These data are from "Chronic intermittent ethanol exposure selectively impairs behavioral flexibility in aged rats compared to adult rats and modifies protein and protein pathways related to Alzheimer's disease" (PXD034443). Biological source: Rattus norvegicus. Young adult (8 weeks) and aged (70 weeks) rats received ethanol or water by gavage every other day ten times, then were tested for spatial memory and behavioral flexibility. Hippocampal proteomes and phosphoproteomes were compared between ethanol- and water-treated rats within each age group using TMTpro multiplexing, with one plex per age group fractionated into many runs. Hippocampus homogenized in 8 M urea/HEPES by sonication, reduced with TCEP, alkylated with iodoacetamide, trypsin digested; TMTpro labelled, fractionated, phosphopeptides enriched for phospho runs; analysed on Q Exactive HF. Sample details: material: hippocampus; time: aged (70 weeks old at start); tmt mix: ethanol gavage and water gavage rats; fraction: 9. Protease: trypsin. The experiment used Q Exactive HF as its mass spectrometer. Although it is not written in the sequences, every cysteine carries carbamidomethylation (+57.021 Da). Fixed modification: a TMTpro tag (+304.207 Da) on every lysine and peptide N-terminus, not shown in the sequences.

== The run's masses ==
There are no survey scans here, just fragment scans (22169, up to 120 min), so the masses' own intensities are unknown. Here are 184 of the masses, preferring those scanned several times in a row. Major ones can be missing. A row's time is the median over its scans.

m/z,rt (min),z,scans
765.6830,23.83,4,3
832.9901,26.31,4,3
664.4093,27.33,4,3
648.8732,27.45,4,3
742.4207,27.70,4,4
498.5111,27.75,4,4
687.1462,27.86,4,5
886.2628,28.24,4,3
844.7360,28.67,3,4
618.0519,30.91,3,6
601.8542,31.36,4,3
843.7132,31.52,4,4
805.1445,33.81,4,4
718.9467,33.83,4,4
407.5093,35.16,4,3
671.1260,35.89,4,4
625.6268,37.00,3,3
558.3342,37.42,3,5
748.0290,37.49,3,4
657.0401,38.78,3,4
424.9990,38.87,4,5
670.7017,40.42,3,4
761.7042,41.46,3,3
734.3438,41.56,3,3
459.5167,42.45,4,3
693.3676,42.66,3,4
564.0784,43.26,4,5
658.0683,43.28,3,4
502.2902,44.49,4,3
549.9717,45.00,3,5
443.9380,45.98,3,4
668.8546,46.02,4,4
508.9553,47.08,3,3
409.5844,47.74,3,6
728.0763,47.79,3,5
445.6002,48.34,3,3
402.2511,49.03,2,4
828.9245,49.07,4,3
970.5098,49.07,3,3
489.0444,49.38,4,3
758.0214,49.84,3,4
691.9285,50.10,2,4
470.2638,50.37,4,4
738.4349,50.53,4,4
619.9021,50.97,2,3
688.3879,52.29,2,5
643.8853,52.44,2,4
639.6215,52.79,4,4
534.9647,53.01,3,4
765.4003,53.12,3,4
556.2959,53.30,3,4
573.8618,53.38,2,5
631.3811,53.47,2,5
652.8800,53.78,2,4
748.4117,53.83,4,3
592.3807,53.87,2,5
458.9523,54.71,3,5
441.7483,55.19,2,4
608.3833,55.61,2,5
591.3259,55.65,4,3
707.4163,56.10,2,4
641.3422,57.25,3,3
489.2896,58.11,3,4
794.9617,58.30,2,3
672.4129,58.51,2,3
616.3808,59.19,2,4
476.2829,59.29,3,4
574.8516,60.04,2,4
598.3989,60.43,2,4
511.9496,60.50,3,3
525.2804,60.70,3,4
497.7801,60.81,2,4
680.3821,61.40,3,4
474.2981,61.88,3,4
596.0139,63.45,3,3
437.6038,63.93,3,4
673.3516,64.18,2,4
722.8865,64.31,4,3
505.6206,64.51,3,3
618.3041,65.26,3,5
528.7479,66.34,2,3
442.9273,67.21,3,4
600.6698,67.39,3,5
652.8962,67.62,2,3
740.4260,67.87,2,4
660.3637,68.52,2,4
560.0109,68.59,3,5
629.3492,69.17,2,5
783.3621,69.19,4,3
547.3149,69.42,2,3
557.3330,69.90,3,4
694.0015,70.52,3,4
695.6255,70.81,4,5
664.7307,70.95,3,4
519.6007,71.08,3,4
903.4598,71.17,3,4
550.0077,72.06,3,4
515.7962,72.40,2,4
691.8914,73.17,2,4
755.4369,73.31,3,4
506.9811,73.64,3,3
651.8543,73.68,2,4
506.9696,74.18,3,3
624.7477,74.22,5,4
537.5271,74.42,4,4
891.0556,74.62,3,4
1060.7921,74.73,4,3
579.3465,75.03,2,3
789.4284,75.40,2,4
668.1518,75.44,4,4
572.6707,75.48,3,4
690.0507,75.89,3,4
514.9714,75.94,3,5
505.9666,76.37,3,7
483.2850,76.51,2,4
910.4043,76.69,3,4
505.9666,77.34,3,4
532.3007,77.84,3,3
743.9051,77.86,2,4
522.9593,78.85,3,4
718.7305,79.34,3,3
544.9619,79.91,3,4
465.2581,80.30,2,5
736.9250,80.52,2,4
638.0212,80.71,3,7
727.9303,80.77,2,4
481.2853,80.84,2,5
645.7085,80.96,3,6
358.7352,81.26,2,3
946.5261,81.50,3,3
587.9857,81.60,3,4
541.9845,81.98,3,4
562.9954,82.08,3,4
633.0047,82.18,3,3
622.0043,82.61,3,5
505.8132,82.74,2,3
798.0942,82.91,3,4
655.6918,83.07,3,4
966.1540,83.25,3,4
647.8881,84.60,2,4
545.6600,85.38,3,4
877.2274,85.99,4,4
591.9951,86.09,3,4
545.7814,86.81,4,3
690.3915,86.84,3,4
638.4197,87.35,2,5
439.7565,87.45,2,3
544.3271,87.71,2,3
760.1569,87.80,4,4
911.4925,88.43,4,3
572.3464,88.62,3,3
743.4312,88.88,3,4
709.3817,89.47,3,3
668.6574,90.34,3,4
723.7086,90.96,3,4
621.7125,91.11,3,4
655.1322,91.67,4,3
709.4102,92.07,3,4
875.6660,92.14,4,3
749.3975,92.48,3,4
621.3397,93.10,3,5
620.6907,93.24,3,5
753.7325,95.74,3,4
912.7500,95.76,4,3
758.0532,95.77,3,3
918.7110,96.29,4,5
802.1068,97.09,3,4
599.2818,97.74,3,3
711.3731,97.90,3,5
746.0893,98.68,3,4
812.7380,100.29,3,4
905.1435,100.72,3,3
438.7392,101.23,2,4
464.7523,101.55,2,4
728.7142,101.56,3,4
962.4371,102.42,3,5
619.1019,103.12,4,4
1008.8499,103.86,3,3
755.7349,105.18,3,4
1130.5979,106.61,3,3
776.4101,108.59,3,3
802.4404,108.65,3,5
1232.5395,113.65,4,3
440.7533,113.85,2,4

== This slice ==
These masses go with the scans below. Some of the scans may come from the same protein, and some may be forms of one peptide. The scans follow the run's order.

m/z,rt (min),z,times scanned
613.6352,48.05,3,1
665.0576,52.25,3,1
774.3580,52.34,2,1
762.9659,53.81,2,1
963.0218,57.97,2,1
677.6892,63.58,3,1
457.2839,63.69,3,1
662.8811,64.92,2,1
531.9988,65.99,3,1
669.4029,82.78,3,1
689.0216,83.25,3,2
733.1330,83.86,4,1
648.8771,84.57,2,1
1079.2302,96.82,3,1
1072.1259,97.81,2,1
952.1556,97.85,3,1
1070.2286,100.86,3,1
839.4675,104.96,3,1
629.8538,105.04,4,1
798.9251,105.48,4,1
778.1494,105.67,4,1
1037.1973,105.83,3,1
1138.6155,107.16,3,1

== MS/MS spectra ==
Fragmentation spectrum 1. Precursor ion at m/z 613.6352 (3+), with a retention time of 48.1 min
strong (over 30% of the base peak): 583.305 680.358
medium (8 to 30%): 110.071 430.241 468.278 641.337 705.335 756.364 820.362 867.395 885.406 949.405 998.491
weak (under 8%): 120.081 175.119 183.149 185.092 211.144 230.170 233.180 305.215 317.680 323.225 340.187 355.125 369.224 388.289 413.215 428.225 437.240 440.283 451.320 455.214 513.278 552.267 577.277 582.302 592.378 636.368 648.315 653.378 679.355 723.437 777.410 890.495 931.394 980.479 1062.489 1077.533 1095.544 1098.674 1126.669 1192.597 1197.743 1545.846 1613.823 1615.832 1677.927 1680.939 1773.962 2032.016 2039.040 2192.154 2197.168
First choice: YDPPLEDGAM[Oxidation]PSAR (prob. 99%)
Source protein: F-actin-capping protein subunit beta (Capzb, Q5XI32)
Ions assigned: y1+ (175.12), int(PL-CO) (183.15), int(PS) (185.09), int(PL) (211.14), cleaved tag (305.22), int(PLE) (340.19), y4-NH3+ (413.22), y4+ (430.24), int(PPLE) (437.24), a1+ (440.28), int(PLED) (455.21), b1+ (468.28), y5-CH4SO+ (513.28), int(PPLED) (552.27), y5+ (577.28), b2+ (583.31), y7-CH4SO+ (641.34), y6+ (648.32), b3+ (680.36), y7+ (705.34), y8-CH4SO+ (756.36), b4+ (777.41), y8+ (820.36), y9-CH4SO+ (885.41), b5+ (890.50), y9-H2O+ (931.39), y9+ (949.41), y10-CH4SO+ (998.49), y10+ (1062.49), y11-CH4SO+ (1095.54), y12-CH4SO+ (1192.60)

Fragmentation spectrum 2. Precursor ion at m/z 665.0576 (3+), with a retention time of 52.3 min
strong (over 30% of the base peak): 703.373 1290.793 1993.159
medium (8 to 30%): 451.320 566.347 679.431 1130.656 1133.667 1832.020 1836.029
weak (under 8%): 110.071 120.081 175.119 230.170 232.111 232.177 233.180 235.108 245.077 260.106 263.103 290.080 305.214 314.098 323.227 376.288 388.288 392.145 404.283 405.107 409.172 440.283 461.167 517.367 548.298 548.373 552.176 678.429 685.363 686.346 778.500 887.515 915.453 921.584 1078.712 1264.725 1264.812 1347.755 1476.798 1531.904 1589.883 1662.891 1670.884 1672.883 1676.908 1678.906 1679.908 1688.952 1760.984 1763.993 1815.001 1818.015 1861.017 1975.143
First choice: VLEKPDPGSLSSR (prob. 99%)
Source protein: Brain-enriched guanylate kinase-associated protein (Begain, O88881)
Ions assigned: y1+ (175.12), cleaved tag (305.21), a1+ (376.29), b1+ (404.28), b2+ (517.37), y7-H2O+ (685.36), y7-NH3+ (686.35), y7+ (703.37), y9+ (915.45), b4+ (1078.71), b6+ (1290.79), y10+ (1347.76), y11+ (1476.80), b9+ (1531.90), y12+ (1589.88), precursor+ (1993.16)

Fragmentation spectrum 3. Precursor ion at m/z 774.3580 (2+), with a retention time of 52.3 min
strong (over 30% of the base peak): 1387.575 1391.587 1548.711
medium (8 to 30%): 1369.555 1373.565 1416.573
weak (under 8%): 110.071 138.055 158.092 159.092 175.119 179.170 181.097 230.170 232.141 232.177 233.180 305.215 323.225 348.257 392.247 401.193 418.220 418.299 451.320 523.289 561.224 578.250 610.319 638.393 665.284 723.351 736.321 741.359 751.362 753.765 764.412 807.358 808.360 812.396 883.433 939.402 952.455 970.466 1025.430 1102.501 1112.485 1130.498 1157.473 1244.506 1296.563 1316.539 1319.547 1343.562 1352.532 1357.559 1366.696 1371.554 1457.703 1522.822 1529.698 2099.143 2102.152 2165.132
First choice: SMSMAASCWGR (prob. 90%)
Source protein: Phosphatidylinositol transfer protein, membrane-associated 2 (Pitpnm2, A0A8I6AUE0)
Ions assigned: y1-NH3+ (158.09), W immonium (159.09), y1+ (175.12), y2+ (232.14), cleaved tag (305.22), b1+ (392.25), y3-NH3+ (401.19), y3+ (418.22), b2+ (523.29), y4-NH3+ (561.22), y4+ (578.25), b3+ (610.32), y5+ (665.28), b4-H2O+ (723.35), y6+ (736.32), b4+ (741.36), y7+ (807.36), b5+ (812.40), b6+ (883.43), b7-H2O+ (952.46), b7+ (970.47), y9+ (1025.43), a8+ (1102.50), b8-H2O+ (1112.49), b8+ (1130.50)

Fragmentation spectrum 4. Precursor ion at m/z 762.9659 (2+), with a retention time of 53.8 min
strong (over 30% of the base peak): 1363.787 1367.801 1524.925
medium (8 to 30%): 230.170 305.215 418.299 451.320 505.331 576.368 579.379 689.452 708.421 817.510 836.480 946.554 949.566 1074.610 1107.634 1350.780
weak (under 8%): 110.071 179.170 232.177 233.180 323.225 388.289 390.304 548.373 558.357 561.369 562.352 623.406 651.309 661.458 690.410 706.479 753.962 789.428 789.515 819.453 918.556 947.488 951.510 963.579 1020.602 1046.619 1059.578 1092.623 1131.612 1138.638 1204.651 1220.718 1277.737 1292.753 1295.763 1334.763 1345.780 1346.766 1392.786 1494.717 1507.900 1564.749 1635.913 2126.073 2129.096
First choice: LSALQEQK (prob. 99%)
Source protein: Brain-enriched guanylate kinase-associated protein (Begain, O88881)
Ions assigned: cleaved tag (305.22), a1+ (390.30), b1+ (418.30), y1+ (451.32), b2+ (505.33), a3+ (548.37), b3-H2O+ (558.36), y2-H2O+ (561.37), y2-NH3+ (562.35), b3+ (576.37), y2+ (579.38), a4+ (661.46), b4+ (689.45), y3-H2O+ (690.41), y3+ (708.42), precursor-H2O++ (753.96), a5+ (789.52), b5+ (817.51), y4-NH3+ (819.45), y4+ (836.48), a6+ (918.56), b6+ (946.55), y5+ (949.57), y6+ (1020.60), a7+ (1046.62), b7+ (1074.61), y7+ (1107.63), precursor+ (1524.93)

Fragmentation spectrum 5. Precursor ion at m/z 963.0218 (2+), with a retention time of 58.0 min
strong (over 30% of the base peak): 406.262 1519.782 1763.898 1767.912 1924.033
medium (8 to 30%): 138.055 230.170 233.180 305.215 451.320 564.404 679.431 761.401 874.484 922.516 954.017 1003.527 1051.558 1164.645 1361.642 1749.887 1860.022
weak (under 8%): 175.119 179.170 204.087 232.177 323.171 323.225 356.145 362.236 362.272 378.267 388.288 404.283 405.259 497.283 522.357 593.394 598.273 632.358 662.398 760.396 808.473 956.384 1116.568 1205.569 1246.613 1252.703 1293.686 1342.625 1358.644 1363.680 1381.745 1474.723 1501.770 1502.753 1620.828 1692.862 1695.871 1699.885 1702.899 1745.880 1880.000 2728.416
First choice: TPEELENEDLK (prob. 99%)
Source protein: SEC14-like protein 1 (Sec14l1, A6HL08)
Ions assigned: cleaved tag (305.22), int(PEE) (356.15), a1+ (378.27), b1+ (406.26), y1+ (451.32), y2+ (564.40), int(PEELE) (598.27), b3+ (632.36), y3+ (679.43), y10++ (760.40), b4+ (761.40), y4+ (808.47), b5+ (874.48), y5+ (922.52), precursor-H2O++ (954.02), b6+ (1003.53), y6+ (1051.56), y7+ (1164.65), b8+ (1246.61), y8+ (1293.69), b9+ (1361.64), b10+ (1474.72), y10-H2O+ (1501.77), y10-NH3+ (1502.75), y10+ (1519.78)

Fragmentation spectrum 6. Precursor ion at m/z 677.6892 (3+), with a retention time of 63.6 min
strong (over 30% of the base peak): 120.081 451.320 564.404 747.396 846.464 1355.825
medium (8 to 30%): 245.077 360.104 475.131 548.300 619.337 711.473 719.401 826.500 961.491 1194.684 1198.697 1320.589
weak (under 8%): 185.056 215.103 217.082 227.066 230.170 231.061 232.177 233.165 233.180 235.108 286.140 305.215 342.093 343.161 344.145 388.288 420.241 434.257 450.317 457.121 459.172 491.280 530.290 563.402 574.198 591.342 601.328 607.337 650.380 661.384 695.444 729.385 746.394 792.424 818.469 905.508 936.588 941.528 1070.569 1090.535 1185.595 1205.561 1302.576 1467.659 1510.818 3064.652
First choice: EGGAGAVDEDDFIK (prob. 99%)
Source protein: CLIP-associating protein 2 (Clasp2, Q99JD4)
Ions assigned: F immonium (120.08), int(VD) (215.10), int(DE-CO) (217.08), int(DE-H2O) (227.07), int(DD) (231.06), int(DE) (245.08), int(AVD) (286.14), cleaved tag (305.22), int(DED-H2O) (342.09), int(GAVD) (343.16), int(VDE) (344.15), int(DED) (360.10), b1+ (434.26), y1+ (451.32), int(VDED) (459.17), int(DEDD) (475.13), b2+ (491.28), b3-H2O+ (530.29), b3+ (548.30), y2+ (564.40), a4+ (591.34), b4-H2O+ (601.33), b4+ (619.34), y3+ (711.47), a6+ (719.40), b6-H2O+ (729.39), b6+ (747.40), a7+ (818.47), y4+ (826.50), b7+ (846.46), y5+ (941.53), b8+ (961.49), y6+ (1070.57), b9+ (1090.54), y7+ (1185.60), b10+ (1205.56), b11-H2O+ (1302.58), b11+ (1320.59), b12+ (1467.66)

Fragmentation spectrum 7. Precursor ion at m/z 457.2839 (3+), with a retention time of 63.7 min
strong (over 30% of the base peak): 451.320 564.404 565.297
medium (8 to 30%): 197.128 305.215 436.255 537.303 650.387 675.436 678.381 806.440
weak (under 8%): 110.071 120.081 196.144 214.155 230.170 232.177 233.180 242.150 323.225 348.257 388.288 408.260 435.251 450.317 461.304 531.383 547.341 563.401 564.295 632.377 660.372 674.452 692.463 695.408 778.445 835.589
First choice: MEIGAIK (prob. 99%)
Source protein: Nucleic acid binding protein (A0ABK0L265)
Ions assigned: int(IGA) (242.15), cleaved tag (305.22), a1+ (408.26), b1+ (436.26), y1+ (451.32), a2+ (537.30), y2+ (564.40), b2+ (565.30), a3+ (650.39), b3-H2O+ (660.37), y4-H2O+ (674.45), y4-NH3+ (675.44), b3+ (678.38), y4+ (692.46), a5+ (778.45), b5+ (806.44)

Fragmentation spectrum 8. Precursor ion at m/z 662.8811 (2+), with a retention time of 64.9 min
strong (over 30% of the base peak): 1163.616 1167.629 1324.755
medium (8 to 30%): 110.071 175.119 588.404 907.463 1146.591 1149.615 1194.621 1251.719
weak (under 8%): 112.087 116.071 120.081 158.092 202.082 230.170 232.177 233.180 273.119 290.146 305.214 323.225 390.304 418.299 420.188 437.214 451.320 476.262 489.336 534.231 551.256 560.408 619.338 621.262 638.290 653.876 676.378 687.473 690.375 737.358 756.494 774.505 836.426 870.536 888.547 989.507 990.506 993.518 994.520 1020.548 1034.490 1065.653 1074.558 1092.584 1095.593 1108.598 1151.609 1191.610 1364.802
First choice: LAVVSNFDR (prob. 99%)
Source protein: Haloacid dehalogenase-like hydrolase domain-containing protein 3 (Hdhd3, A6J7V3)
Ions assigned: R-NH3 immonium (112.09), F immonium (120.08), y1-NH3+ (158.09), y1+ (175.12), y2-NH3+ (273.12), y2+ (290.15), cleaved tag (305.21), a1+ (390.30), b1+ (418.30), y3-NH3+ (420.19), y3+ (437.21), b2+ (489.34), y4-NH3+ (534.23), y4+ (551.26), a3+ (560.41), b3+ (588.40), y5-NH3+ (621.26), y5+ (638.29), precursor-H2O++ (653.88), b4+ (687.47), y6+ (737.36), b5-H2O+ (756.49), b5+ (774.51), y7+ (836.43), b6-H2O+ (870.54), b6+ (888.55), y8+ (907.46), precursor+ (1324.76)

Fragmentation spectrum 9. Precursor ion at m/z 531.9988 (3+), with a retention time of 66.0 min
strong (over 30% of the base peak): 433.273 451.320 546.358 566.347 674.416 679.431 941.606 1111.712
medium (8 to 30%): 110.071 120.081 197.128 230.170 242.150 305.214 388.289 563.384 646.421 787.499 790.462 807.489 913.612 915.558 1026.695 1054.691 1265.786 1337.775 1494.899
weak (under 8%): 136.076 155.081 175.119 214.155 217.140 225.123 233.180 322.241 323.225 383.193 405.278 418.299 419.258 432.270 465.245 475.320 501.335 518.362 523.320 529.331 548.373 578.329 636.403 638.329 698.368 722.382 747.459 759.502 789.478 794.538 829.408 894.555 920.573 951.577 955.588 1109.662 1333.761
First choice: QLQLQIDK (prob. 99%)
Source protein: C4b-binding protein alpha chain (C4bpa, Q63514)
Ions assigned: int(LQ-CO) (214.16), int(LQ) (242.15), cleaved tag (305.21), a1+ (405.28), b1+ (433.27), y1+ (451.32), a2+ (518.36), b2-NH3+ (529.33), b2+ (546.36), y2+ (566.35), a3+ (646.42), b3+ (674.42), y3+ (679.43), a4+ (759.50), b4+ (787.50), y4-H2O+ (789.48), y4-NH3+ (790.46), y4+ (807.49), b5+ (915.56), y5+ (920.57)

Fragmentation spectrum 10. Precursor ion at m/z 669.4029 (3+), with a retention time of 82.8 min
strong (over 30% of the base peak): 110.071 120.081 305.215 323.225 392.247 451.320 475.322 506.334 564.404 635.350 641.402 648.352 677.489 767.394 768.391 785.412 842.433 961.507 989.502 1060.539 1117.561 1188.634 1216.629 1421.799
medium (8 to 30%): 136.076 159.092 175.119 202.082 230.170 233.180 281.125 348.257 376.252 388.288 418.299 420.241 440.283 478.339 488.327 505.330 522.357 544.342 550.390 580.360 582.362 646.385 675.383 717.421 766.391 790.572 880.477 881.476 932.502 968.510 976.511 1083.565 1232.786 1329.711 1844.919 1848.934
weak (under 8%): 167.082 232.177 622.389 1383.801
First choice: DLDHGFAGVILIK (prob. 99%)
Source protein: F-actin-capping protein subunit beta (Capzb, Q5XI32)
Ions assigned: H immonium (110.07), F immonium (120.08), cleaved tag (305.22), a1+ (392.25), b1+ (420.24), y1+ (451.32), a2+ (505.33), y2+ (564.40), b3+ (648.35), y3+ (677.49), b4-H2O+ (767.39), b4+ (785.41), y4+ (790.57), b5+ (842.43), a6+ (961.51), b6+ (989.50), b7+ (1060.54), b8+ (1117.56), a9+ (1188.63), b9+ (1216.63), b10+ (1329.71)

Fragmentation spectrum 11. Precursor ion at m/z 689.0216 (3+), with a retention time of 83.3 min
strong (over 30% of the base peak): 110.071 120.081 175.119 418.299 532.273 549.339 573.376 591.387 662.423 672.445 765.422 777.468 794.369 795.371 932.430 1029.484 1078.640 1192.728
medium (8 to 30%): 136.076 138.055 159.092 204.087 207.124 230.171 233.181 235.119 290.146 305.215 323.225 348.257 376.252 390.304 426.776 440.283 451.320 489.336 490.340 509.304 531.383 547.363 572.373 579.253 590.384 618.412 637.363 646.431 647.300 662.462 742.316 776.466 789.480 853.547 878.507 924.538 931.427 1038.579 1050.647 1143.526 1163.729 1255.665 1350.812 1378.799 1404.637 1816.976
First choice: IMINFNPHFDLEDR (prob. 99%)
Source protein: Neuropilin-1 (Nrp1, Q9QWJ9)
Ions assigned: H immonium (110.07), F immonium (120.08), y1+ (175.12), y2+ (290.15), cleaved tag (305.22), a1+ (390.30), b1+ (418.30), y4+ (532.27), b2+ (549.34), y5+ (647.30), b3+ (662.42), b4+ (776.47), y6+ (794.37), y7+ (931.43)

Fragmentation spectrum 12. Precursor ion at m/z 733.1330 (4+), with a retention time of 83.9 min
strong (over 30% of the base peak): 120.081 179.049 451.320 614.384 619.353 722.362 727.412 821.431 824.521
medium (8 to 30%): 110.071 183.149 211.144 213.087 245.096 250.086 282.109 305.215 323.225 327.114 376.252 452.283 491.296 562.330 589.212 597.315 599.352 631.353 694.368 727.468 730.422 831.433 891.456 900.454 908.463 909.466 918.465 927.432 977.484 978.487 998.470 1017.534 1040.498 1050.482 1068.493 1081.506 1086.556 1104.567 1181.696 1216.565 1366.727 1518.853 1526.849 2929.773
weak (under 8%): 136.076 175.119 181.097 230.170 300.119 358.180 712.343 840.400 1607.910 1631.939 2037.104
First choice: WQPDSVSVSNPSCPM[Oxidation]IPLYK (prob. 99%)
Source protein: Carboxypeptidase M (Cpm, A6IGT0)
Ions assigned: Y immonium (136.08), int(PDS-H2O) (282.11), int(PDS) (300.12), cleaved tag (305.22), int(PM[Oxidation]I) (358.18), y1+ (451.32), b1+ (491.30), int(PSCPM[Oxidation]) (589.21), y2+ (614.38), b2+ (619.35), y3+ (727.47), y4+ (824.52), b4+ (831.43), b5-H2O+ (900.45), b5+ (918.47), b6+ (1017.53), b7-H2O+ (1086.56), b7+ (1104.57), y7+ (1181.70)
Probable second peptide in the scan: FFQPTEM[Oxidation]ASQDFFQR (3+), giving y1+ (175.12), y4+ (597.32), b2+ (599.35), y5+ (712.34), b3+ (727.41), y6+ (840.40), y7+ (927.43), y8+ (998.47)

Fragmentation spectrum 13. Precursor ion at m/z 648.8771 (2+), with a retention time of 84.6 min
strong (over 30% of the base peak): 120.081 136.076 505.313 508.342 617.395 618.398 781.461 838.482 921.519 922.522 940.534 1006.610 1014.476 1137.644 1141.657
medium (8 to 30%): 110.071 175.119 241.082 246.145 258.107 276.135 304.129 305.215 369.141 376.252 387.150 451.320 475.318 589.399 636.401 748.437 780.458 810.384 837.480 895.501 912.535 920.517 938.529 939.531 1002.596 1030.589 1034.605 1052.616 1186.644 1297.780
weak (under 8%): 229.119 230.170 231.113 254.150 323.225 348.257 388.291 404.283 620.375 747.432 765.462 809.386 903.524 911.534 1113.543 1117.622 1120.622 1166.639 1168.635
First choice: AQLYGTLLN (prob. 99%)
Source protein: Brain-enriched guanylate kinase-associated protein (Begain, O88881)
Ions assigned: Y immonium (136.08), y2-NH3+ (229.12), y2+ (246.15), cleaved tag (305.22), a1+ (348.26), b1+ (376.25), a3+ (589.40), b3+ (617.40), b4+ (780.46), b5+ (837.48), b6-H2O+ (920.52), b6+ (938.53)

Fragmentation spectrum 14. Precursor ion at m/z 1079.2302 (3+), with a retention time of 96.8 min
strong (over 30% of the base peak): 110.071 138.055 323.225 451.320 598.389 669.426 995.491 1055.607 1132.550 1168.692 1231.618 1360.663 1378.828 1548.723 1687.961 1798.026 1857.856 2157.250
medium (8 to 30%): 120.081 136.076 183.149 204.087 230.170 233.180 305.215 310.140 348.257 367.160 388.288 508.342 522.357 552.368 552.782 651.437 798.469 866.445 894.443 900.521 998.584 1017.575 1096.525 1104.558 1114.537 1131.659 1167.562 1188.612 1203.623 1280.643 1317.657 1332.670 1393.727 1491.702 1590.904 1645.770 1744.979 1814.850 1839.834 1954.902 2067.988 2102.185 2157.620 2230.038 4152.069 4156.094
First choice: none found

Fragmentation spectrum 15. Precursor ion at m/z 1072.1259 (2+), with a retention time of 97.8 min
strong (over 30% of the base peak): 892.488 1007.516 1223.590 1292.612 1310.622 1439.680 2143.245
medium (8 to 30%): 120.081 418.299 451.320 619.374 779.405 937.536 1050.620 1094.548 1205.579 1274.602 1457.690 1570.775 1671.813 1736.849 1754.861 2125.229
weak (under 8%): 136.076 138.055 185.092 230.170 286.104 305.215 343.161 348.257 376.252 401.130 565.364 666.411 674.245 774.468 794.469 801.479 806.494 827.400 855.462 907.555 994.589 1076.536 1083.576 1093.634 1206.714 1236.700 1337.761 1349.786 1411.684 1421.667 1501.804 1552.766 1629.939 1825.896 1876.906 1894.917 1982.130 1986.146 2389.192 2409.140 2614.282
First choice: LTSTVMLWLQTNK (prob. 90%)
Source protein: F-actin-capping protein subunit beta (Capzb, Q5XI32)
Ions assigned: cleaved tag (305.22), b1+ (418.30), y1+ (451.32), y2+ (565.36), y3+ (666.41), y4+ (794.47), b5+ (806.49), y5+ (907.56), b6+ (937.54), b7+ (1050.62), y6+ (1093.63), y7+ (1206.71), b8+ (1236.70), y8+ (1337.76), b9+ (1349.79), precursor+ (2143.25)

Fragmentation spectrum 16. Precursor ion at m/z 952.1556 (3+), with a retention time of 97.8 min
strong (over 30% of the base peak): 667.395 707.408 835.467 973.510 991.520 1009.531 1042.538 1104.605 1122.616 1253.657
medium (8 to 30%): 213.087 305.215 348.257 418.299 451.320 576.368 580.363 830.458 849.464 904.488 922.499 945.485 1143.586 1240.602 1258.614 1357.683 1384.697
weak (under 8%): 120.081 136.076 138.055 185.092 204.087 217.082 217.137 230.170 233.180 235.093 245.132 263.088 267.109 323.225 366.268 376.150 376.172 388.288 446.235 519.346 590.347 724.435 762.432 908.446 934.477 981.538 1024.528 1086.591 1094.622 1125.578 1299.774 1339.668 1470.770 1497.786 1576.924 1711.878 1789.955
First choice: LTGMQSSLMMLVDTPDYSEK (prob. 99%)
Source protein: Conserved oligomeric Golgi complex subunit 7 (Cog7, Q3T1G7)
Ions assigned: Y immonium (136.08), int(PD-CO) (185.09), int(PD) (213.09), int(DT) (217.08), int(LM-CO) (217.14), int(MM-CO) (235.09), int(LM) (245.13), int(MM) (263.09), cleaved tag (305.22), int(PDY) (376.15), int(LMM) (376.17), b1+ (418.30), y1+ (451.32), b2+ (519.35), b3+ (576.37), y2+ (580.36), y3+ (667.40), b4+ (707.41), y4+ (830.46), b5+ (835.47), b6-H2O+ (904.49), b6+ (922.50), y5+ (945.49), a7+ (981.54), b7-H2O+ (991.52), b7+ (1009.53), y6-H2O+ (1024.53), y6+ (1042.54), a8+ (1094.62), b8-H2O+ (1104.61), b8+ (1122.62), y7-H2O+ (1125.58), y7+ (1143.59), y8-H2O+ (1240.60), b9+ (1253.66), y8+ (1258.61), y9-H2O+ (1339.67), y9+ (1357.68), b10+ (1384.70), y10+ (1470.77), b11+ (1497.79), b13+ (1711.88)

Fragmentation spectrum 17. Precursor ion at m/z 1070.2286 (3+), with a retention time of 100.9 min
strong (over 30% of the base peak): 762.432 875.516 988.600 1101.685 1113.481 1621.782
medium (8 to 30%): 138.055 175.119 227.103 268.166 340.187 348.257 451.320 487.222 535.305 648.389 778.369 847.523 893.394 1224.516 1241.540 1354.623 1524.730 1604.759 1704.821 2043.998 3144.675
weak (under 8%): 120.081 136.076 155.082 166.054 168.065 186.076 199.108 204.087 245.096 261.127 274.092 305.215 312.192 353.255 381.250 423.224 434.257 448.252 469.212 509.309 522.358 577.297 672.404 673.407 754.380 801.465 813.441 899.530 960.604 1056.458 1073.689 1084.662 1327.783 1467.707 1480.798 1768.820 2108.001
First choice: ETLNLLLPEIM[Oxidation]PGLIQGYDNSESSVR (prob. 99%)
Source protein: CLIP-associating protein 2 (Clasp2, Q99JD4)
Ions assigned: Y immonium (136.08), int(PG) (155.08), y1+ (175.12), int(PE-CO) (199.11), int(PE) (227.10), int(M[Oxidation]P) (245.10), int(IM[Oxidation]) (261.13), int(PGL) (268.17), cleaved tag (305.22), int(LPE) (340.19), int(PGLI) (381.25), b1+ (434.26), y4+ (448.25), int(PEIM[Oxidation]) (487.22), int(PGLIQ) (509.31), b2+ (535.31), y5+ (577.30), b3+ (648.39), b4+ (762.43), y7+ (778.37), a5+ (847.52), b5+ (875.52), y8+ (893.39), a6+ (960.60), b6+ (988.60), y9+ (1056.46), a7+ (1073.69), b7-NH3+ (1084.66), b7+ (1101.69), y10+ (1113.48), y11-NH3+ (1224.52), y11+ (1241.54), b9+ (1327.78), y12+ (1354.62), y13+ (1467.71), y14+ (1524.73), y15-NH3+ (1604.76), y15+ (1621.78), y16-CH4SO+ (1704.82), y16+ (1768.82), y19-CH4SO+ (2044.00), y19+ (2108.00)

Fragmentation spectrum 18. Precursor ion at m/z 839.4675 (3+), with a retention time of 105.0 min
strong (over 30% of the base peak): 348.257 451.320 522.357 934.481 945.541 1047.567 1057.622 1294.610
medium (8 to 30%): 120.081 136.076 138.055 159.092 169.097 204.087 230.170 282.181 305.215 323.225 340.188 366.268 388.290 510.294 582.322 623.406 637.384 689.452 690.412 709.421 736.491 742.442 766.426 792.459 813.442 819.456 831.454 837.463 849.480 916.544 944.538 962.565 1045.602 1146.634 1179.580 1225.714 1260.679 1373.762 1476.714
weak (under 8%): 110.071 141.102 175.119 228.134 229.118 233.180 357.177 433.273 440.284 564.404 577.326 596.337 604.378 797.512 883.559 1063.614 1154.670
First choice: QSGIEDLVNIEMFLTAK (prob. 99%)
Source protein: E3 ubiquitin-protein transferase MAEA (Maea, Q5RKJ1)
Ions assigned: F immonium (120.08), cleaved tag (305.22), int(NIE) (357.18), b1+ (433.27), y1+ (451.32), y2+ (522.36), b3+ (577.33), y3+ (623.41), b4+ (690.41), y4+ (736.49), b5+ (819.46), y12++ (849.48), y5+ (883.56), b6+ (934.48), b7+ (1047.57), b8+ (1146.63), b9+ (1260.68), b10+ (1373.76)

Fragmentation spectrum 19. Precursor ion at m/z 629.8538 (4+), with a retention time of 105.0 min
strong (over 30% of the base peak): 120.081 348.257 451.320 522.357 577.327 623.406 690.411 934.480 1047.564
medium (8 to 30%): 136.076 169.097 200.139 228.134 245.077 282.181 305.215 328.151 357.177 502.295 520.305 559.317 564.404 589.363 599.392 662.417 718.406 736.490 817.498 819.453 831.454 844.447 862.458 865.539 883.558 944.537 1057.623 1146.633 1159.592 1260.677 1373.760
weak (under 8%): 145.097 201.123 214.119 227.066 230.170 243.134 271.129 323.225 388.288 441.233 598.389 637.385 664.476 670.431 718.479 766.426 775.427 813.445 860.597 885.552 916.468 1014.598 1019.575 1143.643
The same neutral mass as scan 18, at another charge and at about the same time. Recurring here: scan 18's b8+, b9+, b10+, y1+, y2+, y3+, y4+ and y5+.
First choice: QSGIEDLVNIEMFLTAK (prob. 99%)
Source protein: E3 ubiquitin-protein transferase MAEA (Maea, Q5RKJ1)
Ions assigned: F immonium (120.08), int(NI-CO) (200.14), int(VN) (214.12), int(ED-H2O) (227.07), int(NI) (228.13), int(IE) (243.13), int(ED) (245.08), cleaved tag (305.22), int(NIE) (357.18), y1+ (451.32), b2-H2O+ (502.30), b2+ (520.31), y2+ (522.36), b3-H2O+ (559.32), b3+ (577.33), y3+ (623.41), a4+ (662.42), b4+ (690.41), y4-H2O+ (718.48), y4+ (736.49), b5+ (819.45), y5-H2O+ (865.54), y5+ (883.56), b6-H2O+ (916.47), b6+ (934.48), y6+ (1014.60), a7+ (1019.58), b7+ (1047.56), y7+ (1143.64), b8+ (1146.63), b9+ (1260.68), b10+ (1373.76)

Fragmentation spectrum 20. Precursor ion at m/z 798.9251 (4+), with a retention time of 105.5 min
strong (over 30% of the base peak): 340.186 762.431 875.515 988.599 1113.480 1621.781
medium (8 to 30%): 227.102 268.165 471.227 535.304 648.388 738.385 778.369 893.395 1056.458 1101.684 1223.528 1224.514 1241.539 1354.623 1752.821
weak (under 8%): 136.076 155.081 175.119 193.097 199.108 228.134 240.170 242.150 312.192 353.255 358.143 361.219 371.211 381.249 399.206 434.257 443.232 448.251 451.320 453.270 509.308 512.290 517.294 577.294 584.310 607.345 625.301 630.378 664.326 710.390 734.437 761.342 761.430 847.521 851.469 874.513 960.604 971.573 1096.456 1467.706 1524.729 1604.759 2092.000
Compared with scan 17, this peptide measures about 15.99 Da lighter. Shared peaks include scan 17's y8+, y9+, y10+, y11+, y12+, y13+, y14+ and y15+. Shifted by that mass: that scan's y16+ to 1752.82, y19+ to 2092.00.
First choice: ETLNLLLPEIMPGLIQGYDNSESSVR (prob. 99%)
Source protein: CLIP-associating protein 2 (Clasp2, Q99JD4)
Ions assigned: Y immonium (136.08), int(PG) (155.08), y1+ (175.12), int(PE-CO) (199.11), int(PE) (227.10), int(LN) (228.13), int(IQ) (242.15), int(PGL) (268.17), int(LPE) (340.19), y3+ (361.22), int(PGLI) (381.25), int(IMPG) (399.21), b1+ (434.26), y4+ (448.25), int(LLPE) (453.27), int(PEIM) (471.23), int(PGLIQ) (509.31), b2-H2O+ (517.29), b2+ (535.30), y5+ (577.29), int(PEIMPG) (625.30), b3-H2O+ (630.38), b3+ (648.39), y6+ (664.33), a4+ (734.44), y7-NH3+ (761.34), b4+ (762.43), y7+ (778.37), a5+ (847.52), b5+ (875.52), y8+ (893.40), a6+ (960.60), b6-NH3+ (971.57), b6+ (988.60), y9+ (1056.46), y10-NH3+ (1096.46), b7+ (1101.68), y10+ (1113.48), y11-H2O+ (1223.53), y11-NH3+ (1224.51), y11+ (1241.54), y12+ (1354.62), y13+ (1467.71), y14+ (1524.73), y15-NH3+ (1604.76), y15+ (1621.78), y16+ (1752.82), y19+ (2092.00)

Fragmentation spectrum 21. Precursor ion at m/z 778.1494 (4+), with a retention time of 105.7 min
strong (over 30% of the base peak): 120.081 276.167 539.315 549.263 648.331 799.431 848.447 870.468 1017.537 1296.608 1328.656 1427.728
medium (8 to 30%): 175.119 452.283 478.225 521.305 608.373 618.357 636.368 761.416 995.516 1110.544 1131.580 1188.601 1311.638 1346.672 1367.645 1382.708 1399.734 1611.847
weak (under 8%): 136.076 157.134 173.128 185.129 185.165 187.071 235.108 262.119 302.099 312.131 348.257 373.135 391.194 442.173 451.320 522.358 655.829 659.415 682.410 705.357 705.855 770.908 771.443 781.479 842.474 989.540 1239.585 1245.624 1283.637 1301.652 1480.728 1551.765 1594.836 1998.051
First choice: FSPYAFNGGTVLAIAGEDFSIVASDTR (prob. 99%)
Source protein: Proteasome subunit beta type-1 (Psmb1, P18421)
Ions assigned: F immonium (120.08), Y immonium (136.08), int(LA-CO) (157.13), y1+ (175.12), int(LA) (185.13), int(GE) (187.07), int(YA) (235.11), int(FN) (262.12), y2+ (276.17), int(GED) (302.10), int(AGED) (373.14), y3+ (391.19), b1+ (452.28), y4+ (478.23), b2-H2O+ (521.31), b2+ (539.32), y5+ (549.26), a3+ (608.37), b3-H2O+ (618.36), b3+ (636.37), y6+ (648.33), y7+ (761.42), b4+ (799.43), a5+ (842.47), y8+ (848.45), b5+ (870.47), a6+ (989.54), y9+ (995.52), b6+ (1017.54), y10+ (1110.54), b7+ (1131.58), b8+ (1188.60), y11+ (1239.59), b9+ (1245.62), y12+ (1296.61), b10-H2O+ (1328.66), b10+ (1346.67), y13+ (1367.65), b11-H2O+ (1427.73), y14+ (1480.73), y15+ (1551.77), b13-H2O+ (1611.85)

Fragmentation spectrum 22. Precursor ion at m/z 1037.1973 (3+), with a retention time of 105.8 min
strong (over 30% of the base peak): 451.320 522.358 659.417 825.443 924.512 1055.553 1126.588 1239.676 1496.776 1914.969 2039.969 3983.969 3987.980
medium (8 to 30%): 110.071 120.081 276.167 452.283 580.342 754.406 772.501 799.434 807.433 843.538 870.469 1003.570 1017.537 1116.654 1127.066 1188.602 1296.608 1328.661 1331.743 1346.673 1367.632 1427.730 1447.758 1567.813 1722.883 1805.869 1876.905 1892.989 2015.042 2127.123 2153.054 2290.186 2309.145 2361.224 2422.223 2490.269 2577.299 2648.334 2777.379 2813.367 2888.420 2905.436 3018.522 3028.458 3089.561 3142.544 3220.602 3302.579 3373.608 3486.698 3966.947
Same neutral mass as scan 21, at another charge and at about the same time. Shared peaks include that scan's b1+, b4+, b5+, b6+, b8+, b10+, y2+ and y12+.
First choice: FSPYAFNGGTVLAIAGEDFSIVASDTR (prob. 90%)
Source protein: Proteasome subunit beta type-1 (Psmb1, P18421)
Ions assigned: F immonium (120.08), y2+ (276.17), b1+ (452.28), b4+ (799.43), b5+ (870.47), b6+ (1017.54), b8+ (1188.60), y12+ (1296.61), b10-H2O+ (1328.66), b10+ (1346.67), b11-H2O+ (1427.73)

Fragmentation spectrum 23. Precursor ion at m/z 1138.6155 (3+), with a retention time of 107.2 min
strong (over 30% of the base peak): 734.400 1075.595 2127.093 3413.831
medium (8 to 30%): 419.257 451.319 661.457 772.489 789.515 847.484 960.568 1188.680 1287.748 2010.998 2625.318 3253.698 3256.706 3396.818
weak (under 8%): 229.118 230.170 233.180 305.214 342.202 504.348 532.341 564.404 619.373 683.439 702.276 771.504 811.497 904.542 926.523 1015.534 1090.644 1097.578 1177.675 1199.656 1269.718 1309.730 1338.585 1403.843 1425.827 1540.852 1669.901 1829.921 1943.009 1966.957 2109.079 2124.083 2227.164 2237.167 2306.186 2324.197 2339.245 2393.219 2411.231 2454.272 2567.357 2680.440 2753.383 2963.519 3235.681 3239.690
First choice: NLSDLIDLVPSLCEDLLSSVDQPLK plus a sodium ion in place of a proton (+21.982 Da), site not determined (prob. 90%)
Source protein: F-actin-capping protein subunit beta (Capzb, Q5XI32)
Ions assigned: int(DL) (229.12), cleaved tag (305.21), int(DLI) (342.20), b1+ (419.26), y1+ (451.32), a2+ (504.35), b2+ (532.34), y2+ (564.40), b3+ (619.37), y3+ (661.46), b4+ (734.40), y4-H2O+ (771.50), y4-NH3+ (772.49), y4+ (789.52), b5+ (847.48), y5+ (904.54), b6+ (960.57), y15++ (1015.53), b7+ (1075.60), y7+ (1090.64), y8+ (1177.68), b8+ (1188.68), b9+ (1287.75), y10+ (1403.84), y11+ (1540.85), y12+ (1669.90), y13+ (1829.92), y14+ (1943.01), b15+ (2011.00), y16-H2O+ (2109.08), b16+ (2124.08), y16+ (2127.09), b17+ (2237.17), b18-H2O+ (2306.19), b18+ (2324.20), y18+ (2339.25), b19-H2O+ (2393.22), b19+ (2411.23), y19+ (2454.27), y20+ (2567.36), b21+ (2625.32), y21+ (2680.44), b22+ (2753.38), b24+ (2963.52), precursor+ (3413.83)

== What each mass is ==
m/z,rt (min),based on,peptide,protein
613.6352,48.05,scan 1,YDPPLEDGAM[Oxidation]PSAR,Capzb
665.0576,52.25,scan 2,VLEKPDPGSLSSR,Begain
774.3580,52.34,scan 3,SMSMAASCWGR,Pitpnm2
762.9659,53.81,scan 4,LSALQEQK,Begain
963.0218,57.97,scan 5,TPEELENEDLK,Sec14l1
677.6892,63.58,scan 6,EGGAGAVDEDDFIK,Clasp2
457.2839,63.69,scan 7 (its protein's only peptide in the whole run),MEIGAIK,Nucleic acid binding protein (A0ABK0L265) (rests on one peptide)
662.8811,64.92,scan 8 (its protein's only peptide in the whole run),LAVVSNFDR,Hdhd3 (rests on one peptide)
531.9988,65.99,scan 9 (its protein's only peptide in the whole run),QLQLQIDK,C4bpa (rests on one peptide)
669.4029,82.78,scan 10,DLDHGFAGVILIK,Capzb
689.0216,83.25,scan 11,IMINFNPHFDLEDR,Nrp1
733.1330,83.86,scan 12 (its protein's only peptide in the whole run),WQPDSVSVSNPSCPM[Oxidation]IPLYK,Cpm (rests on one peptide)
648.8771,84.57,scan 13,AQLYGTLLN,Begain
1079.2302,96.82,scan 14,unlabelled,-
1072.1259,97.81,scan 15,LTSTVMLWLQTNK,Capzb
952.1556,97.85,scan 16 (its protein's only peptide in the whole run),LTGMQSSLMMLVDTPDYSEK,Cog7 (rests on one peptide)
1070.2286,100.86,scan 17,ETLNLLLPEIM[Oxidation]PGLIQGYDNSESSVR,Clasp2
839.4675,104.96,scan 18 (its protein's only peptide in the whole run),QSGIEDLVNIEMFLTAK,Maea (rests on one peptide)
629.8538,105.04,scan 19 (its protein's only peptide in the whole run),QSGIEDLVNIEMFLTAK,Maea (rests on one peptide)
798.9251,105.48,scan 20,ETLNLLLPEIMPGLIQGYDNSESSVR,Clasp2
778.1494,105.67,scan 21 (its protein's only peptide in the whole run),FSPYAFNGGTVLAIAGEDFSIVASDTR,Psmb1 (rests on one peptide)
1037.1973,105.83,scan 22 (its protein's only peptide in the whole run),FSPYAFNGGTVLAIAGEDFSIVASDTR,Psmb1 (rests on one peptide)
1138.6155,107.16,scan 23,"NLSDLIDLVPSLCEDLLSSVDQPLK and a sodium ion in place of a proton (+21.982 Da), position not fixed by the fragments",Capzb

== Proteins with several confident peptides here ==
- Scans 1, 10, 15 and 23: 4 peptides of F-actin-capping protein subunit beta (Capzb, Q5XI32). These scans cover residues 24-48, 79-92, 123-135 and 169-181 of its 272 residues.
- Scans 2, 4 and 13: 3 peptides of Brain-enriched guanylate kinase-associated protein (Begain, O88881). These scans cover residues 23-30, 205-217 and 603-611 of its 611 residues.
- Scans 6, 17 and 20: 2 peptides of CLIP-associating protein 2 (Clasp2, Q99JD4). These scans cover residues 65-78 and 1204-1229 of its 1286 residues.